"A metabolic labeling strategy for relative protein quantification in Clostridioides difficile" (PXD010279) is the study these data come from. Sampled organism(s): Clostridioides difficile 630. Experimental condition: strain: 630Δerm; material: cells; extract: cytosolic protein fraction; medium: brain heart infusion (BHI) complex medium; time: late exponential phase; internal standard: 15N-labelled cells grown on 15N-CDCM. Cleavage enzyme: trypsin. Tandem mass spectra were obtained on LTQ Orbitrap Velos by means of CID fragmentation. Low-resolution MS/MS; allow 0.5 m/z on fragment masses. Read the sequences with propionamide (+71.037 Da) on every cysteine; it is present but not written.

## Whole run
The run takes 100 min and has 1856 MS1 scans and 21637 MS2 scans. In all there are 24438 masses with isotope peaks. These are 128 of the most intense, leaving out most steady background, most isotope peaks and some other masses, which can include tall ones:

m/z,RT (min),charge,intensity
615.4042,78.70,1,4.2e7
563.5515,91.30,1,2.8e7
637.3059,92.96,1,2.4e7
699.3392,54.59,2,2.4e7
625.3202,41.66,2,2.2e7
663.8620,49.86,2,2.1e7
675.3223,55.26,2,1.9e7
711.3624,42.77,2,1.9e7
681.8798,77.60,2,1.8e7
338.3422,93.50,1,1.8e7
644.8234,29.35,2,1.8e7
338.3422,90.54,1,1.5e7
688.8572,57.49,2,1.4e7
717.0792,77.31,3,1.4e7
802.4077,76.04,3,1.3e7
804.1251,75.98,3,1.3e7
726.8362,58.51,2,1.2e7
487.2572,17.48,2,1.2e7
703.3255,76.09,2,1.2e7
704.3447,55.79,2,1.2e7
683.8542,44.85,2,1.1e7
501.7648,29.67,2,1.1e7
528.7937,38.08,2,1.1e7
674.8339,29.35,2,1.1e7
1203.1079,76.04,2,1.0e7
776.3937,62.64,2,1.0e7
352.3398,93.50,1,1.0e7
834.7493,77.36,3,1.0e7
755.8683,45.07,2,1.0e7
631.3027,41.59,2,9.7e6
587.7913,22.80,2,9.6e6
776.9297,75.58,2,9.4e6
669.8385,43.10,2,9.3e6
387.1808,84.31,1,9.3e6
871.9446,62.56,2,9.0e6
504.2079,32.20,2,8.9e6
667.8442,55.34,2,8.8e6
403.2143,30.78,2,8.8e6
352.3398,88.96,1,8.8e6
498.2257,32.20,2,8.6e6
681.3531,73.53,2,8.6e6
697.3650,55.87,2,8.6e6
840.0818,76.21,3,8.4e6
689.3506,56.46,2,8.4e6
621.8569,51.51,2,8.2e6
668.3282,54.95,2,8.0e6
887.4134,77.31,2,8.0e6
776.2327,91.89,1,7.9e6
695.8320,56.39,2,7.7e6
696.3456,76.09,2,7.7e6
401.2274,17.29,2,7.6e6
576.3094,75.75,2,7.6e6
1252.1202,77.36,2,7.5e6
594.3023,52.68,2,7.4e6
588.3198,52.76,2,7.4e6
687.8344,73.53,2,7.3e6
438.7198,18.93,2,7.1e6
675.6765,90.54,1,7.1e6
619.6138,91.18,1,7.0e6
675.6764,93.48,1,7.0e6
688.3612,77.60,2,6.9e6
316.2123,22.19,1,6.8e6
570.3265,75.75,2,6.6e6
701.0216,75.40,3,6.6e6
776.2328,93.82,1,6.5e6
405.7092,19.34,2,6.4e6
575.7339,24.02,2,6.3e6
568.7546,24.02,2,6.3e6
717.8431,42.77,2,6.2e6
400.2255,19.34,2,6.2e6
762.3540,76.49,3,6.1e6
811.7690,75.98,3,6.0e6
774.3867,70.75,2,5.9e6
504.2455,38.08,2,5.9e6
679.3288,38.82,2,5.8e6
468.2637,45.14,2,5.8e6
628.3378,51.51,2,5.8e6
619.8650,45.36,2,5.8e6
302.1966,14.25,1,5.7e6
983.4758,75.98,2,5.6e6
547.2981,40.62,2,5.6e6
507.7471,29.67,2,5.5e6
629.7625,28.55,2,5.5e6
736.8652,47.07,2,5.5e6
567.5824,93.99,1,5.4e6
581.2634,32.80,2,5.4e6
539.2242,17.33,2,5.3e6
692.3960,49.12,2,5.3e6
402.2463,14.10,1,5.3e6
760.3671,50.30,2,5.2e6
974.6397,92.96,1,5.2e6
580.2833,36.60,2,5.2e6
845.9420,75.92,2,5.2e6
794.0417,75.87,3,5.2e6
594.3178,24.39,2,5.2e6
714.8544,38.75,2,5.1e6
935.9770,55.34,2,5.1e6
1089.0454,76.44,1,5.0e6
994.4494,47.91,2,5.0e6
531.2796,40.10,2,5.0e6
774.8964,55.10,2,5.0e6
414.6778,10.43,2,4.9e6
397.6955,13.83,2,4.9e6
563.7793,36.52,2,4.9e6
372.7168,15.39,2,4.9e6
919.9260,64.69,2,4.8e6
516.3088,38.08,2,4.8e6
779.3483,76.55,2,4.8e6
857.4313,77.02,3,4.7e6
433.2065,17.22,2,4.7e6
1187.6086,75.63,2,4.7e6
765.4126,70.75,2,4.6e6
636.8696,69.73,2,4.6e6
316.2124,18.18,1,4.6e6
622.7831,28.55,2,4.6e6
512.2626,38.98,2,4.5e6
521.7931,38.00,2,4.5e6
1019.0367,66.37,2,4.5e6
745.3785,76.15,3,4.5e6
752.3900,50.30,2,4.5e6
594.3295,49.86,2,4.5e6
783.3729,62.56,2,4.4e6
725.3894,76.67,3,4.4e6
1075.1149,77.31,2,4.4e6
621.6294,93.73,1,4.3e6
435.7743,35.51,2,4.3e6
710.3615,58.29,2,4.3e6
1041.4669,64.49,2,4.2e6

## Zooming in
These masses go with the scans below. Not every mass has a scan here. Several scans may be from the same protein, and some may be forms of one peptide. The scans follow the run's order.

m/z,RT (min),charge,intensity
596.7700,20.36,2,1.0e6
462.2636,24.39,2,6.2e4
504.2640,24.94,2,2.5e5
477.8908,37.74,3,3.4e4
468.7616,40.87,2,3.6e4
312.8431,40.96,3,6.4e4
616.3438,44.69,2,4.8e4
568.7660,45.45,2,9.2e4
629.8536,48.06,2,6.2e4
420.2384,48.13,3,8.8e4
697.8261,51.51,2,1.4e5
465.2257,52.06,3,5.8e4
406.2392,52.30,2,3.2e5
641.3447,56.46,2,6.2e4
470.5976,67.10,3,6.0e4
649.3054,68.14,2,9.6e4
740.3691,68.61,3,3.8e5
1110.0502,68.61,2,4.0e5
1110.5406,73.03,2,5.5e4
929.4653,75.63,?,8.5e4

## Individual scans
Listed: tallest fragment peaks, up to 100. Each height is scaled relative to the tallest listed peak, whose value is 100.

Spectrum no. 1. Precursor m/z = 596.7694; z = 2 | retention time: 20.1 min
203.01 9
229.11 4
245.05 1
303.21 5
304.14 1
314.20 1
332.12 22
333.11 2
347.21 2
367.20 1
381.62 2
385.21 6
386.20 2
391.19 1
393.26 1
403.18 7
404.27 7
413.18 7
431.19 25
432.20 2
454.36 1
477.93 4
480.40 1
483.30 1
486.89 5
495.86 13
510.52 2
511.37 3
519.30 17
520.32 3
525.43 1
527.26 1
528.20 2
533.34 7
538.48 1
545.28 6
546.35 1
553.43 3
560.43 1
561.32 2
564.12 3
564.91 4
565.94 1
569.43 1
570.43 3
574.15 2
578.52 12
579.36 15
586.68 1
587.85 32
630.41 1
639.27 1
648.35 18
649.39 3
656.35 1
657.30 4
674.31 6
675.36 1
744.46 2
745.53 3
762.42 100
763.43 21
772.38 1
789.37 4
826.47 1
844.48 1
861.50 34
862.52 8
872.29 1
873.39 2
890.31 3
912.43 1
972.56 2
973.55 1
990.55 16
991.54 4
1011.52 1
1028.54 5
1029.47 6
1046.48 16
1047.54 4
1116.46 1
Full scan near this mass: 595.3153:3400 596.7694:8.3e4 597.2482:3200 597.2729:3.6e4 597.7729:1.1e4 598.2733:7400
Matched peaks: 303.21 [y3+] | 404.27 [y4+] | 519.30 [y5+] | 648.35 [y6+] | 762.42 [y7+] | 861.50 [y8+] | 990.55 [y9+] | 495.86 [y9++] | 553.43 [y10++] | 203.01 [b2+] | 332.12 [b3+] | 431.19 [b4+] | 545.28 [b5+] | 674.31 [b6+] | 789.37 [b7+] | 890.31 [b8+] | 1046.48 [b10+] | 229.11 [y2-NH3+] | 972.56 [y9-H2O+] | 413.18 [b4-H2O+] | 657.30 [b6-NH3+] | 873.39 [b8-NH3+] | 1028.54 [b10-H2O+] | 1029.47 [b10-NH3+] | 403.18 [a4+] | 587.85 [prec-H2O++] | 432.20 [b4+ iso1] | 520.32 [y5+ iso1] | 546.35 [b5+ iso1] | 649.39 [y6+ iso1] | 675.36 [b6+ iso1] | 763.43 [y7+ iso1] | 862.52 [y8+ iso1] | 991.54 [y9+ iso1] | 1047.54 [b10+ iso1]
Peptide candidates:
- SDEVNEDTGVK - almost certain, 99%
Source protein: Uncharacterized protein (CD630_27160, Q183F1)

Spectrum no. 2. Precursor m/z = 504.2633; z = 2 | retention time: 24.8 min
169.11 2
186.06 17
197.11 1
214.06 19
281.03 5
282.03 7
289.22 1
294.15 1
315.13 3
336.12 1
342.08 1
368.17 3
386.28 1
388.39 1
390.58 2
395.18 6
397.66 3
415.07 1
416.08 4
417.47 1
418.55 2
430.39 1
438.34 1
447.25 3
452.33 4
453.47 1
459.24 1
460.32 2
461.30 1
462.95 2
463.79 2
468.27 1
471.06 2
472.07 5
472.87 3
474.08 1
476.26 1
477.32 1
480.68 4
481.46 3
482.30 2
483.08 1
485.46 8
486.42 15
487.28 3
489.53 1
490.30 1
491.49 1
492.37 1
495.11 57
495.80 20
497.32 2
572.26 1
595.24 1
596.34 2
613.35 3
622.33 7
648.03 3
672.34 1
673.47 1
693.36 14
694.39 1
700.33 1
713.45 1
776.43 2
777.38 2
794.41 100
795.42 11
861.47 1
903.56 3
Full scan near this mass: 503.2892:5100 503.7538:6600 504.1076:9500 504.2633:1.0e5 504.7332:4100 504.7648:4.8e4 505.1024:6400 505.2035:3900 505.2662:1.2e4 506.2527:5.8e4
Matched peaks: 395.18 [y3+] | 622.33 [y5+] | 693.36 [y6+] | 794.41 [y7+] | 397.66 [y7++] | 447.25 [y8++] | 214.06 [b2+] | 315.13 [b3+] | 613.35 [b6+] | 776.43 [y7-H2O+] | 368.17 [b4-H2O+] | 596.34 [b6-NH3+] | 186.06 [a2+] | 495.11 [prec-H2O++] | 694.39 [y6+ iso1] | 795.42 [y7+ iso1]
Peptide candidates:
- NVTANLTM[+15.9949]K - almost certain, 99%
Source protein: Uncharacterized protein (CD630_27160, Q183F1)

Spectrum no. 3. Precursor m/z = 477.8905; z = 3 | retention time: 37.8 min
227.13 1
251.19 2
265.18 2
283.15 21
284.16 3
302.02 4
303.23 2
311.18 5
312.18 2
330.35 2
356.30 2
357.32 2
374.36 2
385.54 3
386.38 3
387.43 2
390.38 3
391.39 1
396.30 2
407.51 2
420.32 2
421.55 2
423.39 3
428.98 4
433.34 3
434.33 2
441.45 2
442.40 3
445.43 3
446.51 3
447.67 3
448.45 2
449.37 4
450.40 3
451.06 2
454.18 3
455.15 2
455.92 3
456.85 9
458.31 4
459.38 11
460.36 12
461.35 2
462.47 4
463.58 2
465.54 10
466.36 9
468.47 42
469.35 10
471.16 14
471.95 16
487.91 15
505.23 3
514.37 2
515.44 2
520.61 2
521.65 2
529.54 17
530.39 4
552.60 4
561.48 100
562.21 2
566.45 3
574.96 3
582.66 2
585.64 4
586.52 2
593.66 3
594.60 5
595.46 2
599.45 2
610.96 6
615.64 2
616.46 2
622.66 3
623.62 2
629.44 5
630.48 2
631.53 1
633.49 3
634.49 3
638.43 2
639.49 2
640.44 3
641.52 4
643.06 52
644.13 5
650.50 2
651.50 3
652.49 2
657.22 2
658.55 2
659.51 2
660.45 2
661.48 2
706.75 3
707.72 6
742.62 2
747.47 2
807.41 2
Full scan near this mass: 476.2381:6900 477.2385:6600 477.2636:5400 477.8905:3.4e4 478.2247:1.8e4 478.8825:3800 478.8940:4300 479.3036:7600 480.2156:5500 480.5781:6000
Matched peaks: 505.23 [y4+] | 459.38 [y8++] | 487.91 [y9++] | 561.48 [y10++] | 643.06 [y11++] | 311.18 [b2+] | 458.31 [b3+] | 283.15 [a2+] | 471.95 [prec-H2O+++]
Peptide candidates:
- FYM[+15.9949]GGINKDNEK - more likely than not, 80%
Source protein: Uncharacterized protein (CD630_27160, Q183F1), if the peptide is right

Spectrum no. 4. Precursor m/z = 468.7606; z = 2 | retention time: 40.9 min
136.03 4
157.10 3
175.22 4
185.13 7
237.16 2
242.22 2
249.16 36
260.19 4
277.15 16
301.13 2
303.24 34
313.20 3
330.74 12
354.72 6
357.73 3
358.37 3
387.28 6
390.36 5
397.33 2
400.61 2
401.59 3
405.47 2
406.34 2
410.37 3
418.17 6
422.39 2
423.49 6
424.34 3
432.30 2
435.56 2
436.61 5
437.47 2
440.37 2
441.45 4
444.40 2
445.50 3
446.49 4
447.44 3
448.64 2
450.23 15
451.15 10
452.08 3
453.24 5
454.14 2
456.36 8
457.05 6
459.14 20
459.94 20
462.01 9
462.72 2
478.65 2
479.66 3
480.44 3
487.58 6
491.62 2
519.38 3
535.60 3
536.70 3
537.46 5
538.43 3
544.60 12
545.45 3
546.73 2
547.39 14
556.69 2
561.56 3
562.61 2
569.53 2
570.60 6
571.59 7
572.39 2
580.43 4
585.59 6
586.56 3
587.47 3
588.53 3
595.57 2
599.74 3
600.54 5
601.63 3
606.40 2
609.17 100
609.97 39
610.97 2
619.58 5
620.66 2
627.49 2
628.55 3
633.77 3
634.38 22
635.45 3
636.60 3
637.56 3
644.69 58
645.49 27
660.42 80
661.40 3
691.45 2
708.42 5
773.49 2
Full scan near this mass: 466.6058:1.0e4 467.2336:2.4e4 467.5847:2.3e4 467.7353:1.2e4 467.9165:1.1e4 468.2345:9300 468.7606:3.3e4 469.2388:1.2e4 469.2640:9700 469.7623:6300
Matched peaks: 175.22 [y1+] | 303.24 [y2+] | 547.39 [y4+] | 660.42 [y5+] | 330.74 [y5++] | 277.15 [b2+] | 390.36 [b3+] | 519.38 [b4+] | 634.38 [b5+] | 249.16 [a2+] | 635.45 [b5+ iso1] | 661.40 [y5+ iso1]
Peptide candidates:
- YILEDKR - almost certain, 99%
Source protein: Uncharacterized protein (CD630_27160, Q183F1)

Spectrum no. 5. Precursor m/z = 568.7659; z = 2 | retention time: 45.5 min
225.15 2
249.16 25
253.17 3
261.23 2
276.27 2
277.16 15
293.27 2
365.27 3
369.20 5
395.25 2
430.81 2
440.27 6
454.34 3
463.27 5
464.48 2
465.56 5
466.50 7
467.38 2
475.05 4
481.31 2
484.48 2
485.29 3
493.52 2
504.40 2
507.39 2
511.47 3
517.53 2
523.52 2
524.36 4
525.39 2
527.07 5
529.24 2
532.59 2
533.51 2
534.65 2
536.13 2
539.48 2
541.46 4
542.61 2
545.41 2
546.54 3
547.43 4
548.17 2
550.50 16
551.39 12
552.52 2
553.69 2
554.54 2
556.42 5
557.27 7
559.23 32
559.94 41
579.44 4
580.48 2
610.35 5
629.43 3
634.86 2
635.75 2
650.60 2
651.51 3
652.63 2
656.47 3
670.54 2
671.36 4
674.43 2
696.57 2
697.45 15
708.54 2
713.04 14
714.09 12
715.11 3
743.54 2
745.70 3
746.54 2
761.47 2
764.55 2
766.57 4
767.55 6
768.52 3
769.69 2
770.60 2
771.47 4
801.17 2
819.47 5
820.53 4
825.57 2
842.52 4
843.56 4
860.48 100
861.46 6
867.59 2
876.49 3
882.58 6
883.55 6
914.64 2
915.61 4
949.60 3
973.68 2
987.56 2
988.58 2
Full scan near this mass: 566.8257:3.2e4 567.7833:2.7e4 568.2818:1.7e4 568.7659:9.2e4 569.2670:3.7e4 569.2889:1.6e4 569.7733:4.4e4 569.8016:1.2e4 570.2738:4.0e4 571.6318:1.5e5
Matched peaks: 261.23 [y2+] | 463.27 [y4+] | 610.35 [y5+] | 697.45 [y6+] | 860.48 [y7+] | 277.16 [b2+] | 440.27 [b3+] | 876.49 [b7+] | 249.16 [a2+] | 559.94 [prec-H2O++] | 861.46 [y7+ iso1]
Peptide candidates:
- YIYSFSDNK - almost certain, 99%
Source protein: Uncharacterized protein (CD630_27160, Q183F1)

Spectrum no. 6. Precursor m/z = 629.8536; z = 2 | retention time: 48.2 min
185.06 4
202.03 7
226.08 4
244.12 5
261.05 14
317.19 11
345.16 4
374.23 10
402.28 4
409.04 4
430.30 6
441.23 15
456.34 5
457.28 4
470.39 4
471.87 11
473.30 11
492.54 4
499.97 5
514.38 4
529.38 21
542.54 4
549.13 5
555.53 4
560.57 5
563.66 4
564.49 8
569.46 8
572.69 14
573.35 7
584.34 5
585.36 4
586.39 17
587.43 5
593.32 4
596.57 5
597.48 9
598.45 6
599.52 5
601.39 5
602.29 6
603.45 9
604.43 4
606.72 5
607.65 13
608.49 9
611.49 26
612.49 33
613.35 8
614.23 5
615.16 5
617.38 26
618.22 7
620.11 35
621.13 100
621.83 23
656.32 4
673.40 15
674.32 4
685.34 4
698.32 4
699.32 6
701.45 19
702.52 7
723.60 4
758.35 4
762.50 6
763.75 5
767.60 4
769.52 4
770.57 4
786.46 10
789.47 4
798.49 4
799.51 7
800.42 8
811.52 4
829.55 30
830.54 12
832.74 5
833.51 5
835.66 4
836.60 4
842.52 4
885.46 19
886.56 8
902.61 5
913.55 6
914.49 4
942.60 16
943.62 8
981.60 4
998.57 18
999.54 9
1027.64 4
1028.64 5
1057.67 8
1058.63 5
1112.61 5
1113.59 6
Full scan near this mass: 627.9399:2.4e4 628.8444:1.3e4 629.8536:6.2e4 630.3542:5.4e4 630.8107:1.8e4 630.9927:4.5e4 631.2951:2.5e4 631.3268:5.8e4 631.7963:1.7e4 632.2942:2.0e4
Matched peaks: 261.05 [y2+] | 374.23 [y3+] | 473.30 [y4+] | 586.39 [y5+] | 701.45 [y6+] | 829.55 [y7+] | 942.60 [y8+] | 471.87 [y8++] | 1057.67 [y9+] | 529.38 [y9++] | 202.03 [b2+] | 317.19 [b3+] | 430.30 [b4+] | 673.40 [b6+] | 786.46 [b7+] | 885.46 [b8+] | 998.57 [b9+] | 1112.61 [b10+] | 244.12 [y2-NH3+] | 569.46 [y5-NH3+] | 811.52 [y7-H2O+] | 185.06 [b2-NH3+] | 656.32 [b6-NH3+] | 981.60 [b9-NH3+] | 402.28 [a4+] | 621.13 [prec-H2O++] | 621.83 [prec-NH3++] | 587.43 [y5+ iso1] | 674.32 [b6+ iso1] | 702.52 [y6+ iso1] | 830.54 [y7+ iso1] | 886.56 [b8+ iso1] | 943.62 [y8+ iso1] | 999.54 [b9+ iso1] | 1058.63 [y9+ iso1]
Peptide candidates:
- NSDIKDIVINK - almost certain, 99%
Source protein: Uncharacterized protein (CD630_27160, Q183F1)

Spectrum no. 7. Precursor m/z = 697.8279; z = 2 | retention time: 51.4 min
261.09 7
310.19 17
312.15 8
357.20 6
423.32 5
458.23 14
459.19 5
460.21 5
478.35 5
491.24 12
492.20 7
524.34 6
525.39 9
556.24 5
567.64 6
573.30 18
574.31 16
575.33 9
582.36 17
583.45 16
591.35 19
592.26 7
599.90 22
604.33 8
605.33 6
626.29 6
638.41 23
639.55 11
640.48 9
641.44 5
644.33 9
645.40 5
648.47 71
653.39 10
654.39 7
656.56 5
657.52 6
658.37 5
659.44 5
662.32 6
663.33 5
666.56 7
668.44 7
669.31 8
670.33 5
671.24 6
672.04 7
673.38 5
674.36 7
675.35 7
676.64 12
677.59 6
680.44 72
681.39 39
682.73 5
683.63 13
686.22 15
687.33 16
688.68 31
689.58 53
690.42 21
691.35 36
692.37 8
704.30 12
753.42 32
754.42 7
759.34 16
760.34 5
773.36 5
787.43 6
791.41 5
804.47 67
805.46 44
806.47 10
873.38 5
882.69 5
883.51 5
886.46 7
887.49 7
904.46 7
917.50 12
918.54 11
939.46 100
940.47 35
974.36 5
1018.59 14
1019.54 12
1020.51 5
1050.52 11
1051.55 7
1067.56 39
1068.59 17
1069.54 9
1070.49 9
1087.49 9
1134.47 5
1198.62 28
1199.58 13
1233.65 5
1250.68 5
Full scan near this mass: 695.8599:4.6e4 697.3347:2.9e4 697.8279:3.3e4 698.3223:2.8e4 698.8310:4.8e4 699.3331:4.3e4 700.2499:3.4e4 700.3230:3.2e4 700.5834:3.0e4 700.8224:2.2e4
Matched peaks: 261.09 [y2+] | 491.24 [y4+] | 604.33 [y5+] | 691.35 [y6+] | 804.47 [y7+] | 917.50 [y8+] | 1018.59 [y9+] | 478.35 [b4+] | 591.35 [b5+] | 704.30 [b6+] | 791.41 [b7+] | 904.46 [b8+] | 1134.47 [b10+] | 673.38 [y6-H2O+] | 674.36 [y6-NH3+] | 787.43 [y7-NH3+] | 460.21 [b4-H2O+] | 573.30 [b5-H2O+] | 686.22 [b6-H2O+] | 687.33 [b6-NH3+] | 773.36 [b7-H2O+] | 886.46 [b8-H2O+] | 688.68 [prec-H2O++] | 592.26 [b5+ iso1] | 692.37 [y6+ iso1] | 805.46 [y7+ iso1]
Peptide candidates:
- DNM[+15.9949]TILSLDDNK - almost certain, 99%
Source protein: Uncharacterized protein (CD630_27160, Q183F1)

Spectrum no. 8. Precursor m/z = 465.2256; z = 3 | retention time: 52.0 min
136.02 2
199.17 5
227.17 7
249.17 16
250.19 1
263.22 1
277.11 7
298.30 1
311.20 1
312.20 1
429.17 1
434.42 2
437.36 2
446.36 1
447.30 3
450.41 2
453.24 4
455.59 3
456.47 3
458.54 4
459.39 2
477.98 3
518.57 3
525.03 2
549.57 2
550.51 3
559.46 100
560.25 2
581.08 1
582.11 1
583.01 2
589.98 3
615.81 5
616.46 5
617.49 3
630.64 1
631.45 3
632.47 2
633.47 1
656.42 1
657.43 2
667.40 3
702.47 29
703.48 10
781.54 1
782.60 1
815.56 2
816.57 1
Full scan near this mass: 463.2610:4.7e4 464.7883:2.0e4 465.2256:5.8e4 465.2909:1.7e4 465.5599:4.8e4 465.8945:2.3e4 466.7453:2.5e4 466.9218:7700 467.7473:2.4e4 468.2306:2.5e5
Matched peaks: 477.98 [y8++] | 559.46 [y9++] | 277.11 [b2+] | 702.47 [y6-H2O+] | 249.17 [a2+] | 703.48 [y6-H2O+ iso1]
Peptide candidates:
- YIYSFSDNKEK - almost certain, 99%
Source protein: Uncharacterized protein (CD630_27160, Q183F1)

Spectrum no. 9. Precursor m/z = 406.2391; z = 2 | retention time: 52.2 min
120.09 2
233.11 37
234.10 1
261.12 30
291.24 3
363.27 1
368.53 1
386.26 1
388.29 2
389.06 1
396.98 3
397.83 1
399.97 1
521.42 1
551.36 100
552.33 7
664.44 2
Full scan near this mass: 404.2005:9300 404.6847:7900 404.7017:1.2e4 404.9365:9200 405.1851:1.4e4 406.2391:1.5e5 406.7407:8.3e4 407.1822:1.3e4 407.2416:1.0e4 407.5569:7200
Matched peaks: 291.24 [y3+] | 551.36 [y5+] | 261.12 [b2+] | 521.42 [b4+] | 386.26 [y4-H2O+] | 233.11 [a2+] | 552.33 [y5+ iso1]
Peptide candidates:
- FIFISGK - highly likely, 95%
Source protein: Uncharacterized protein (CD630_27160, Q183F1)

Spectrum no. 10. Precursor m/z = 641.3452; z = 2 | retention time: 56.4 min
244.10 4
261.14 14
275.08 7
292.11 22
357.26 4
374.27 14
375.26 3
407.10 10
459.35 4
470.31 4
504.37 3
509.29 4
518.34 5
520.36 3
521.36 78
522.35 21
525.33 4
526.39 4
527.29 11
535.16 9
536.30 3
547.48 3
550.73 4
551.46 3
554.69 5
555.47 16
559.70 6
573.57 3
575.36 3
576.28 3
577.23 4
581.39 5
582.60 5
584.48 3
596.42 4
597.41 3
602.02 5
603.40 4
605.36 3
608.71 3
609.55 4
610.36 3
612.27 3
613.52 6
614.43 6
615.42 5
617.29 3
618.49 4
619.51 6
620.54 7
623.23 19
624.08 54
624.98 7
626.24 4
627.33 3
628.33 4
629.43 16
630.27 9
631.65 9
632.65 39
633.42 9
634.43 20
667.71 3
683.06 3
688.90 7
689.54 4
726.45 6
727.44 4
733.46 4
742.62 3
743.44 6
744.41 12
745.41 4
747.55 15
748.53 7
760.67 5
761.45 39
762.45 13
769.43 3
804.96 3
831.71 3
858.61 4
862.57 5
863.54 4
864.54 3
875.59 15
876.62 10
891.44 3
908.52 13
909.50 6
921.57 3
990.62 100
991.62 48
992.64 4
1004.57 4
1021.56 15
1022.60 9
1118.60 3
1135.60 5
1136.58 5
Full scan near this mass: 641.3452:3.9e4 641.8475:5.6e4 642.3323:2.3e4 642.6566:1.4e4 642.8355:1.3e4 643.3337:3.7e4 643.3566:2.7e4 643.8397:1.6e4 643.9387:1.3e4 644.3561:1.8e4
Matched peaks: 261.14 [y2+] | 374.27 [y3+] | 521.36 [y4+] | 634.43 [y5+] | 747.55 [y6+] | 875.59 [y7+] | 990.62 [y8+] | 292.11 [b2+] | 407.10 [b3+] | 535.16 [b4+] | 761.45 [b6+] | 908.52 [b7+] | 1021.56 [b8+] | 1135.60 [b9+] | 357.26 [y3-NH3+] | 504.37 [y4-NH3+] | 275.08 [b2-NH3+] | 743.44 [b6-H2O+] | 744.41 [b6-NH3+] | 891.44 [b7-NH3+] | 1004.57 [b8-NH3+] | 733.46 [a6+] | 632.65 [prec-H2O++] | 375.26 [y3+ iso1] | 522.35 [y4+ iso1] | 536.30 [b4+ iso1] | 745.41 [b6-NH3+ iso1] | 748.53 [y6+ iso1] | 762.45 [b6+ iso1] | 876.62 [y7+ iso1] | 909.50 [b7+ iso1] | 991.62 [y8+ iso1] | 1022.60 [b8+ iso1]
Peptide candidates:
- YQDQLIFINK - almost certain, 99%
Source protein: Uncharacterized protein (CD630_27160, Q183F1)

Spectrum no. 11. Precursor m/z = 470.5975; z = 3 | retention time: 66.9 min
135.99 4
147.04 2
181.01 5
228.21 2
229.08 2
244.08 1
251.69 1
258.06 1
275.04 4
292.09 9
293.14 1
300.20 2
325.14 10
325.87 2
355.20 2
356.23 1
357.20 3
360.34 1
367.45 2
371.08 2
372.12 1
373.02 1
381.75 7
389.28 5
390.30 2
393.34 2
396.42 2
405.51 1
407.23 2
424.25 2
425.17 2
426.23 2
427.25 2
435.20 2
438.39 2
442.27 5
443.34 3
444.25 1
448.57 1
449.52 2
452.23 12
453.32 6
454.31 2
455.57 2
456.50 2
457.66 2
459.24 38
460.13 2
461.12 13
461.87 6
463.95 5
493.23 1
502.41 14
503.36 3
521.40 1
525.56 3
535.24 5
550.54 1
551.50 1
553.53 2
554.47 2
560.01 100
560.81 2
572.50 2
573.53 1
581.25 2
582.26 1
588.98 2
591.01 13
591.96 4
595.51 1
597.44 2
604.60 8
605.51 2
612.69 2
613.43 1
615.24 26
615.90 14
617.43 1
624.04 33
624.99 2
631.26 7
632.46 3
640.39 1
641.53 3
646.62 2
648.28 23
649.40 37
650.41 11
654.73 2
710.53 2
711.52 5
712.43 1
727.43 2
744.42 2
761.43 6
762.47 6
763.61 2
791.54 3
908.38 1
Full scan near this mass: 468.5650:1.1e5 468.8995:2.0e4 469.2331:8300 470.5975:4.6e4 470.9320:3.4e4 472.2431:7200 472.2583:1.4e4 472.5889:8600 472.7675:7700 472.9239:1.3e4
Compared with scan 10, this peptide measures about 128.09 Da heavier. Recurring here: that scan's b2+, b3+, b4+ and b6+. Moved by the same mass: that scan's y2+ to 389.28 (y3+ here), y4+ to 649.40 (y5+ here).
Matched peaks: 389.28 [y3+] | 649.40 [y5+] | 438.39 [y7++] | 560.01 [y9++] | 624.04 [y10++] | 292.09 [b2+] | 407.23 [b3+] | 535.24 [b4+] | 648.28 [b5+] | 761.43 [b6+] | 631.26 [b5-NH3+] | 325.14 [y5++ or b5++] | 502.41 [y4+ or y8++] | 650.41 [y5+ iso1]
Peptide candidates:
- YQDQLIFINKK - almost certain, 99%
Source protein: Uncharacterized protein (CD630_27160, Q183F1)

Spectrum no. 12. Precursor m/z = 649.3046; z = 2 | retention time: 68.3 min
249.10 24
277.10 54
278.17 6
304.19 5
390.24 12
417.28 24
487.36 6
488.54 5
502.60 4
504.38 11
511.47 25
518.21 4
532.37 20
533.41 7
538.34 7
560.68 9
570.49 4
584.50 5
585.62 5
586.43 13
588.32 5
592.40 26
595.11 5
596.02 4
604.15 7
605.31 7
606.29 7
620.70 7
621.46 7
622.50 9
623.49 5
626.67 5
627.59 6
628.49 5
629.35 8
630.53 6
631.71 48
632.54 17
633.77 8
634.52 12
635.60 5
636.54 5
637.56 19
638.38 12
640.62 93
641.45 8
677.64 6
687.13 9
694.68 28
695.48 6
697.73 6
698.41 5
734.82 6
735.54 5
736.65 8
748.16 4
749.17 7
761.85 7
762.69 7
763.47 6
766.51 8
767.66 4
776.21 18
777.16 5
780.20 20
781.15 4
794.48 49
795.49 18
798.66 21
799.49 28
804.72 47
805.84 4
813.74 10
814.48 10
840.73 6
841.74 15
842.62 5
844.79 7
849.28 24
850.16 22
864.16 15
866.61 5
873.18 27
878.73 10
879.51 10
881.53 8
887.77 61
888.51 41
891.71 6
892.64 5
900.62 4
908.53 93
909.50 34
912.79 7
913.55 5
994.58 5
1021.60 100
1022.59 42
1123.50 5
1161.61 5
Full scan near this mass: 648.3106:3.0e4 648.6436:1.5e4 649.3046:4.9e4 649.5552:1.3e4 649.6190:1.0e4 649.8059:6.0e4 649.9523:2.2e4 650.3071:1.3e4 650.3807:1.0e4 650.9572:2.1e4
Matched peaks: 304.19 [y2+] | 417.28 [y3+] | 532.37 [y4+] | 794.48 [y6+] | 908.53 [y7+] | 1021.60 [y8+] | 511.47 [y8++] | 277.10 [b2+] | 390.24 [b3+] | 504.38 [b4+] | 766.51 [b6+] | 881.53 [b7+] | 994.58 [b8+] | 1123.50 [b9+] | 629.35 [y5-H2O+] | 487.36 [b4-NH3+] | 249.10 [a2+] | 640.62 [prec-H2O++] | 533.41 [y4+ iso1] | 767.66 [b6+ iso1] | 795.49 [y6+ iso1] | 909.50 [y7+ iso1] | 1022.59 [y8+ iso1]
Peptide candidates:
- FEINFDDIER - almost certain, 99%
Source protein: Uncharacterized protein (CD630_27160, Q183F1)

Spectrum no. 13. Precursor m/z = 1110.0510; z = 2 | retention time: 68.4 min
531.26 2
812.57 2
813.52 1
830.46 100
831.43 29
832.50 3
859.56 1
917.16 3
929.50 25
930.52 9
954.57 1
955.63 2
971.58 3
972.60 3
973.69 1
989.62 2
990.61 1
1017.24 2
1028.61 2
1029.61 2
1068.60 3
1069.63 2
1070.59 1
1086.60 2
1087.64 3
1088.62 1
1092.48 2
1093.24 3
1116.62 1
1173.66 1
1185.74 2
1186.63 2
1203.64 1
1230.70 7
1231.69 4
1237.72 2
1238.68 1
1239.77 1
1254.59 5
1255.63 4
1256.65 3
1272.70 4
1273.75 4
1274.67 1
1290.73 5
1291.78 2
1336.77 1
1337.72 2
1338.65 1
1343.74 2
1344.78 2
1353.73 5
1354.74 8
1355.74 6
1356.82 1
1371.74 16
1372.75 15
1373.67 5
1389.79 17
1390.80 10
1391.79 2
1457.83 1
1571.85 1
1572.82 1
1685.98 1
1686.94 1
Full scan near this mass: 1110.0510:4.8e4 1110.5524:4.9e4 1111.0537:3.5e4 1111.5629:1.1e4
Matched peaks: 830.46 [y7+] | 929.50 [y8+] | 1028.61 [y9+] | 1230.70 [y11+] | 917.16 [y16++] | 989.62 [b9+] | 1290.73 [b12+] | 1389.79 [b13+] | 971.58 [b9-H2O+] | 972.60 [b9-NH3+] | 1086.60 [b10-H2O+] | 1087.64 [b10-NH3+] | 1272.70 [b12-H2O+] | 1371.74 [b13-H2O+] | 831.43 [y7+ iso1] | 930.52 [y8+ iso1] | 973.69 [b9-NH3+ iso1] | 990.61 [b9+ iso1] | 1029.61 [y9+ iso1] | 1088.62 [b10-NH3+ iso1] | 1231.69 [y11+ iso1] | 1291.78 [b12+ iso1] | 1390.80 [b13+ iso1]
Peptide candidates:
- SVSIFNNNIDSVVPSDLNER - almost certain, 99%
Source protein: Uncharacterized protein (CD630_27160, Q183F1)

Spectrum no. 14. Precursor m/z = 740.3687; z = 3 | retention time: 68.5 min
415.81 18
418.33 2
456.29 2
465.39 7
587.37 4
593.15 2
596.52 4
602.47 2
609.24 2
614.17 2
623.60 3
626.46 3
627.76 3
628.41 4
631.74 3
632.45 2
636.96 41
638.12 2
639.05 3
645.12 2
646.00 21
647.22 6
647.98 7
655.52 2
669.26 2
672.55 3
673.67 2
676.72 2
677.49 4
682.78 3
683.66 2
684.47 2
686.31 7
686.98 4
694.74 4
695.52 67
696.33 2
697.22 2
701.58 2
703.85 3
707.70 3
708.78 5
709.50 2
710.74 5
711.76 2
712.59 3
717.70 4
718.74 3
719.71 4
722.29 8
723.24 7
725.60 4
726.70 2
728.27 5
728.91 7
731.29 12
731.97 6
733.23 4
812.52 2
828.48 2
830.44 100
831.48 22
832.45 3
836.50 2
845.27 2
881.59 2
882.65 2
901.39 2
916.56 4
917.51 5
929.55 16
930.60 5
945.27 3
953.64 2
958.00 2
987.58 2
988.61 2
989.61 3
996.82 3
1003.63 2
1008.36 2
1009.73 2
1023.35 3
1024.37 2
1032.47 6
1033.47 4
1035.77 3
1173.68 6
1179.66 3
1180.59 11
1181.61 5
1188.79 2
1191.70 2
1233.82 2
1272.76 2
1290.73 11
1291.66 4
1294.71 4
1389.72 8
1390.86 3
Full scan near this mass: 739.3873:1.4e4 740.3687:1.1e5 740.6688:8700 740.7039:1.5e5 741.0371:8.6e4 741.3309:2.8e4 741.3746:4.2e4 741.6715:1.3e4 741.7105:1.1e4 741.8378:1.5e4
The same neutral mass as scan 13, at another charge and at about the same time. Shared peaks include that scan's b9+, b12+, b13+, y7+ and y8+.
Matched peaks: 418.33 [y3+] | 733.23 [y6+] | 830.44 [y7+] | 415.81 [y7++] | 929.55 [y8+] | 672.55 [y12++] | 989.61 [b9+] | 1191.70 [b11+] | 1290.73 [b12+] | 646.00 [b12++] | 1389.72 [b13+] | 695.52 [b13++] | 636.96 [b12-H2O++] | 831.48 [y7+ iso1] | 930.60 [y8+ iso1] | 1291.66 [b12+ iso1] | 1390.86 [b13+ iso1]
Peptide candidates:
- SVSIFNNNIDSVVPSDLNER - almost certain, 99%
Source protein: Uncharacterized protein (CD630_27160, Q183F1)

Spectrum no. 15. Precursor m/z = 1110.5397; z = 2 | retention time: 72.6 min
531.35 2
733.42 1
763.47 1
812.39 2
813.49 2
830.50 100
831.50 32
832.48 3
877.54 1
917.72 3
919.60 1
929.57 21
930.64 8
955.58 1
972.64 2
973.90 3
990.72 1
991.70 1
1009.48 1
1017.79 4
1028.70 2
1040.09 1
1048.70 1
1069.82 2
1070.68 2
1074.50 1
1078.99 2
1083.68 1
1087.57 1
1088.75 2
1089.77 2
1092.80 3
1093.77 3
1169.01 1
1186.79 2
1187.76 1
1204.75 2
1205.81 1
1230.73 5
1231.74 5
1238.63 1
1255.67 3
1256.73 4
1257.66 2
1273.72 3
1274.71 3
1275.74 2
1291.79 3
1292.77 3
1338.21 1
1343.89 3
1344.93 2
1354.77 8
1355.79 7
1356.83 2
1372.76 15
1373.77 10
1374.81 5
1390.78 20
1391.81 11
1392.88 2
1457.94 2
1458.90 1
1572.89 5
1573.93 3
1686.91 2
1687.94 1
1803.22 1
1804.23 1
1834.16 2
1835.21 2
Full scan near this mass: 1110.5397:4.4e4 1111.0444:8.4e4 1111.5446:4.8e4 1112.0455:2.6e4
Relative to scan 13, the neutral mass is about 0.98 Da heavier. The peaks in common include scan 13's y7+, y8+, y9+ and y11+.
Matched peaks: 531.35 [y4+] | 733.42 [y6+] | 830.50 [y7+] | 929.57 [y8+] | 1028.70 [y9+] | 1230.73 [y11+] | 1343.89 [y12+] | 1572.89 [y14+] | 1686.91 [y15+] | 917.72 [y16++] | 1017.79 [y18++] | 1291.79 [b12+] | 1390.78 [b13+] | 972.64 [b9-H2O+] | 1273.72 [b12-H2O+] | 1274.71 [b12-NH3+] | 1372.76 [b13-H2O+] | 831.50 [y7+ iso1] | 930.64 [y8+ iso1] | 1231.74 [y11+ iso1] | 1275.74 [b12-NH3+ iso1] | 1292.77 [b12+ iso1] | 1344.93 [y12+ iso1] | 1391.81 [b13+ iso1] | 1573.93 [y14+ iso1] | 1687.94 [y15+ iso1]
Peptide candidates:
- SVSIFNN[+0.9840]NIDSVVPSDLNER - more likely than not, 65%
- SVSIFNNN[+0.9840]IDSVVPSDLNER - less likely, 25%
- SVSIFN[+0.9840]NNIDSVVPSDLNER - less likely, 10%
The peaks do not settle the modification site.
Source protein: Uncharacterized protein (CD630_27160, Q183F1)

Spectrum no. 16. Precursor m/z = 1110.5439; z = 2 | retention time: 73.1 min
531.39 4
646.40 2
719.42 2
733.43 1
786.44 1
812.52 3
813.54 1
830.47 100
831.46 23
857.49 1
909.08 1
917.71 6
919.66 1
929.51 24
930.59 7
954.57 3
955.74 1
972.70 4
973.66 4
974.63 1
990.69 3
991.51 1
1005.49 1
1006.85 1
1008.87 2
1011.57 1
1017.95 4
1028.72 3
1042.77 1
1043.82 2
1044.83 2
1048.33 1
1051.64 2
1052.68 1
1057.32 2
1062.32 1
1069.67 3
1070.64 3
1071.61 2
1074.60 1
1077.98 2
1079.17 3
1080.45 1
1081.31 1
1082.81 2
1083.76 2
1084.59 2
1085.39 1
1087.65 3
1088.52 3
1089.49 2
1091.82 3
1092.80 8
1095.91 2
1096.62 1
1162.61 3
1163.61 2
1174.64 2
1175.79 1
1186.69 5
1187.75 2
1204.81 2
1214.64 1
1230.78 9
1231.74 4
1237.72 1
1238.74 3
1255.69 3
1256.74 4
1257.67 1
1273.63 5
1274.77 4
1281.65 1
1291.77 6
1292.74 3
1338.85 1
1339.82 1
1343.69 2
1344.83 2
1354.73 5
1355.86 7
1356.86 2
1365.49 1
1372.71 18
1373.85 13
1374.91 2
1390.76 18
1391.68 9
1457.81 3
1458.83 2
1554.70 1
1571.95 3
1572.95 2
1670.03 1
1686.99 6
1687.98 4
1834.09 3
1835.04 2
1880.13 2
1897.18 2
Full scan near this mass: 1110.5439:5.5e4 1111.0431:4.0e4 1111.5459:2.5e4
Relative to scan 13, this peptide measures about 0.99 Da heavier. Shared peaks include that scan's y7+, y8+, y9+ and y11+.
Matched peaks: 531.39 [y4+] | 830.47 [y7+] | 929.51 [y8+] | 1028.72 [y9+] | 1230.78 [y11+] | 1457.81 [y13+] | 1571.95 [y14+] | 1686.99 [y15+] | 1834.09 [y16+] | 917.71 [y16++] | 990.69 [b9+] | 1291.77 [b12+] | 1390.76 [b13+] | 812.52 [y7-H2O+] | 972.70 [b9-H2O+] | 1087.65 [b10-H2O+] | 1088.52 [b10-NH3+] | 1273.63 [b12-H2O+] | 1372.71 [b13-H2O+] | 831.46 [y7+ iso1] | 930.59 [y8+ iso1] | 991.51 [b9+ iso1] | 1089.49 [b10-NH3+ iso1] | 1231.74 [y11+ iso1] | 1292.74 [b12+ iso1] | 1373.85 [b13-H2O+ iso1] | 1391.68 [b13+ iso1] | 1458.83 [y13+ iso1] | 1572.95 [y14+ iso1] | 1687.98 [y15+ iso1] | 1835.04 [y16+ iso1]
Peptide candidates:
- SVSIFN[+0.9840]NNIDSVVPSDLNER - about even, 60%
- SVSIFNN[+0.9840]NIDSVVPSDLNER - less likely, 20%
- SVSIFNNN[+0.9840]IDSVVPSDLNER - less likely, 15%
The peaks do not settle the modification site.
Source protein: Uncharacterized protein (CD630_27160, Q183F1)

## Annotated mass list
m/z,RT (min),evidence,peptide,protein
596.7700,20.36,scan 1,SDEVNEDTGVK,Uncharacterized protein (Q183F1)
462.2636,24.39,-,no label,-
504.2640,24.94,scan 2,NVTANLTM[+15.9949]K,Uncharacterized protein (Q183F1)
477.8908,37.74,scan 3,FYM[+15.9949]GGINKDNEK (uncertain),"Uncharacterized protein (Q183F1), if the peptide is right"
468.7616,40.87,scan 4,YILEDKR,Uncharacterized protein (Q183F1)
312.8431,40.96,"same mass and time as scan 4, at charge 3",YILEDKR,Uncharacterized protein (Q183F1)
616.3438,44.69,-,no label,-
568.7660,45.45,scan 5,YIYSFSDNK,Uncharacterized protein (Q183F1)
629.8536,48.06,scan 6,NSDIKDIVINK,Uncharacterized protein (Q183F1)
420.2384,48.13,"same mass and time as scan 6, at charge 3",NSDIKDIVINK,Uncharacterized protein (Q183F1)
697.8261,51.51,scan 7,DNM[+15.9949]TILSLDDNK,Uncharacterized protein (Q183F1)
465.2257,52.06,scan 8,YIYSFSDNKEK,Uncharacterized protein (Q183F1)
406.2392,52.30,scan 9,FIFISGK,Uncharacterized protein (Q183F1)
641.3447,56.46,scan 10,YQDQLIFINK,Uncharacterized protein (Q183F1)
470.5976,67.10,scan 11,YQDQLIFINKK,Uncharacterized protein (Q183F1)
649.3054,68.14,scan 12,FEINFDDIER,Uncharacterized protein (Q183F1)
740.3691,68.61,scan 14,SVSIFNNNIDSVVPSDLNER,Uncharacterized protein (Q183F1)
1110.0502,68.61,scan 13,SVSIFNNNIDSVVPSDLNER,Uncharacterized protein (Q183F1)
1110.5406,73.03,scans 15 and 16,SVSIFNN[+0.9840]NIDSVVPSDLNER (site uncertain),Uncharacterized protein (Q183F1)
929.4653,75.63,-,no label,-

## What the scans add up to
- Scans 1, 2, 4, 5, 6, 7, 8, 9, 10, 11, 12, 13, 14, 15 and 16: 12 peptides of Uncharacterized protein (CD630_27160, Q183F1). These scans cover residues 44-65, 94-102, 124-135, 148-154, 157-173, 191-210, 250-260 and 349-359 of its 663 residues. Scan 3 may belong here too.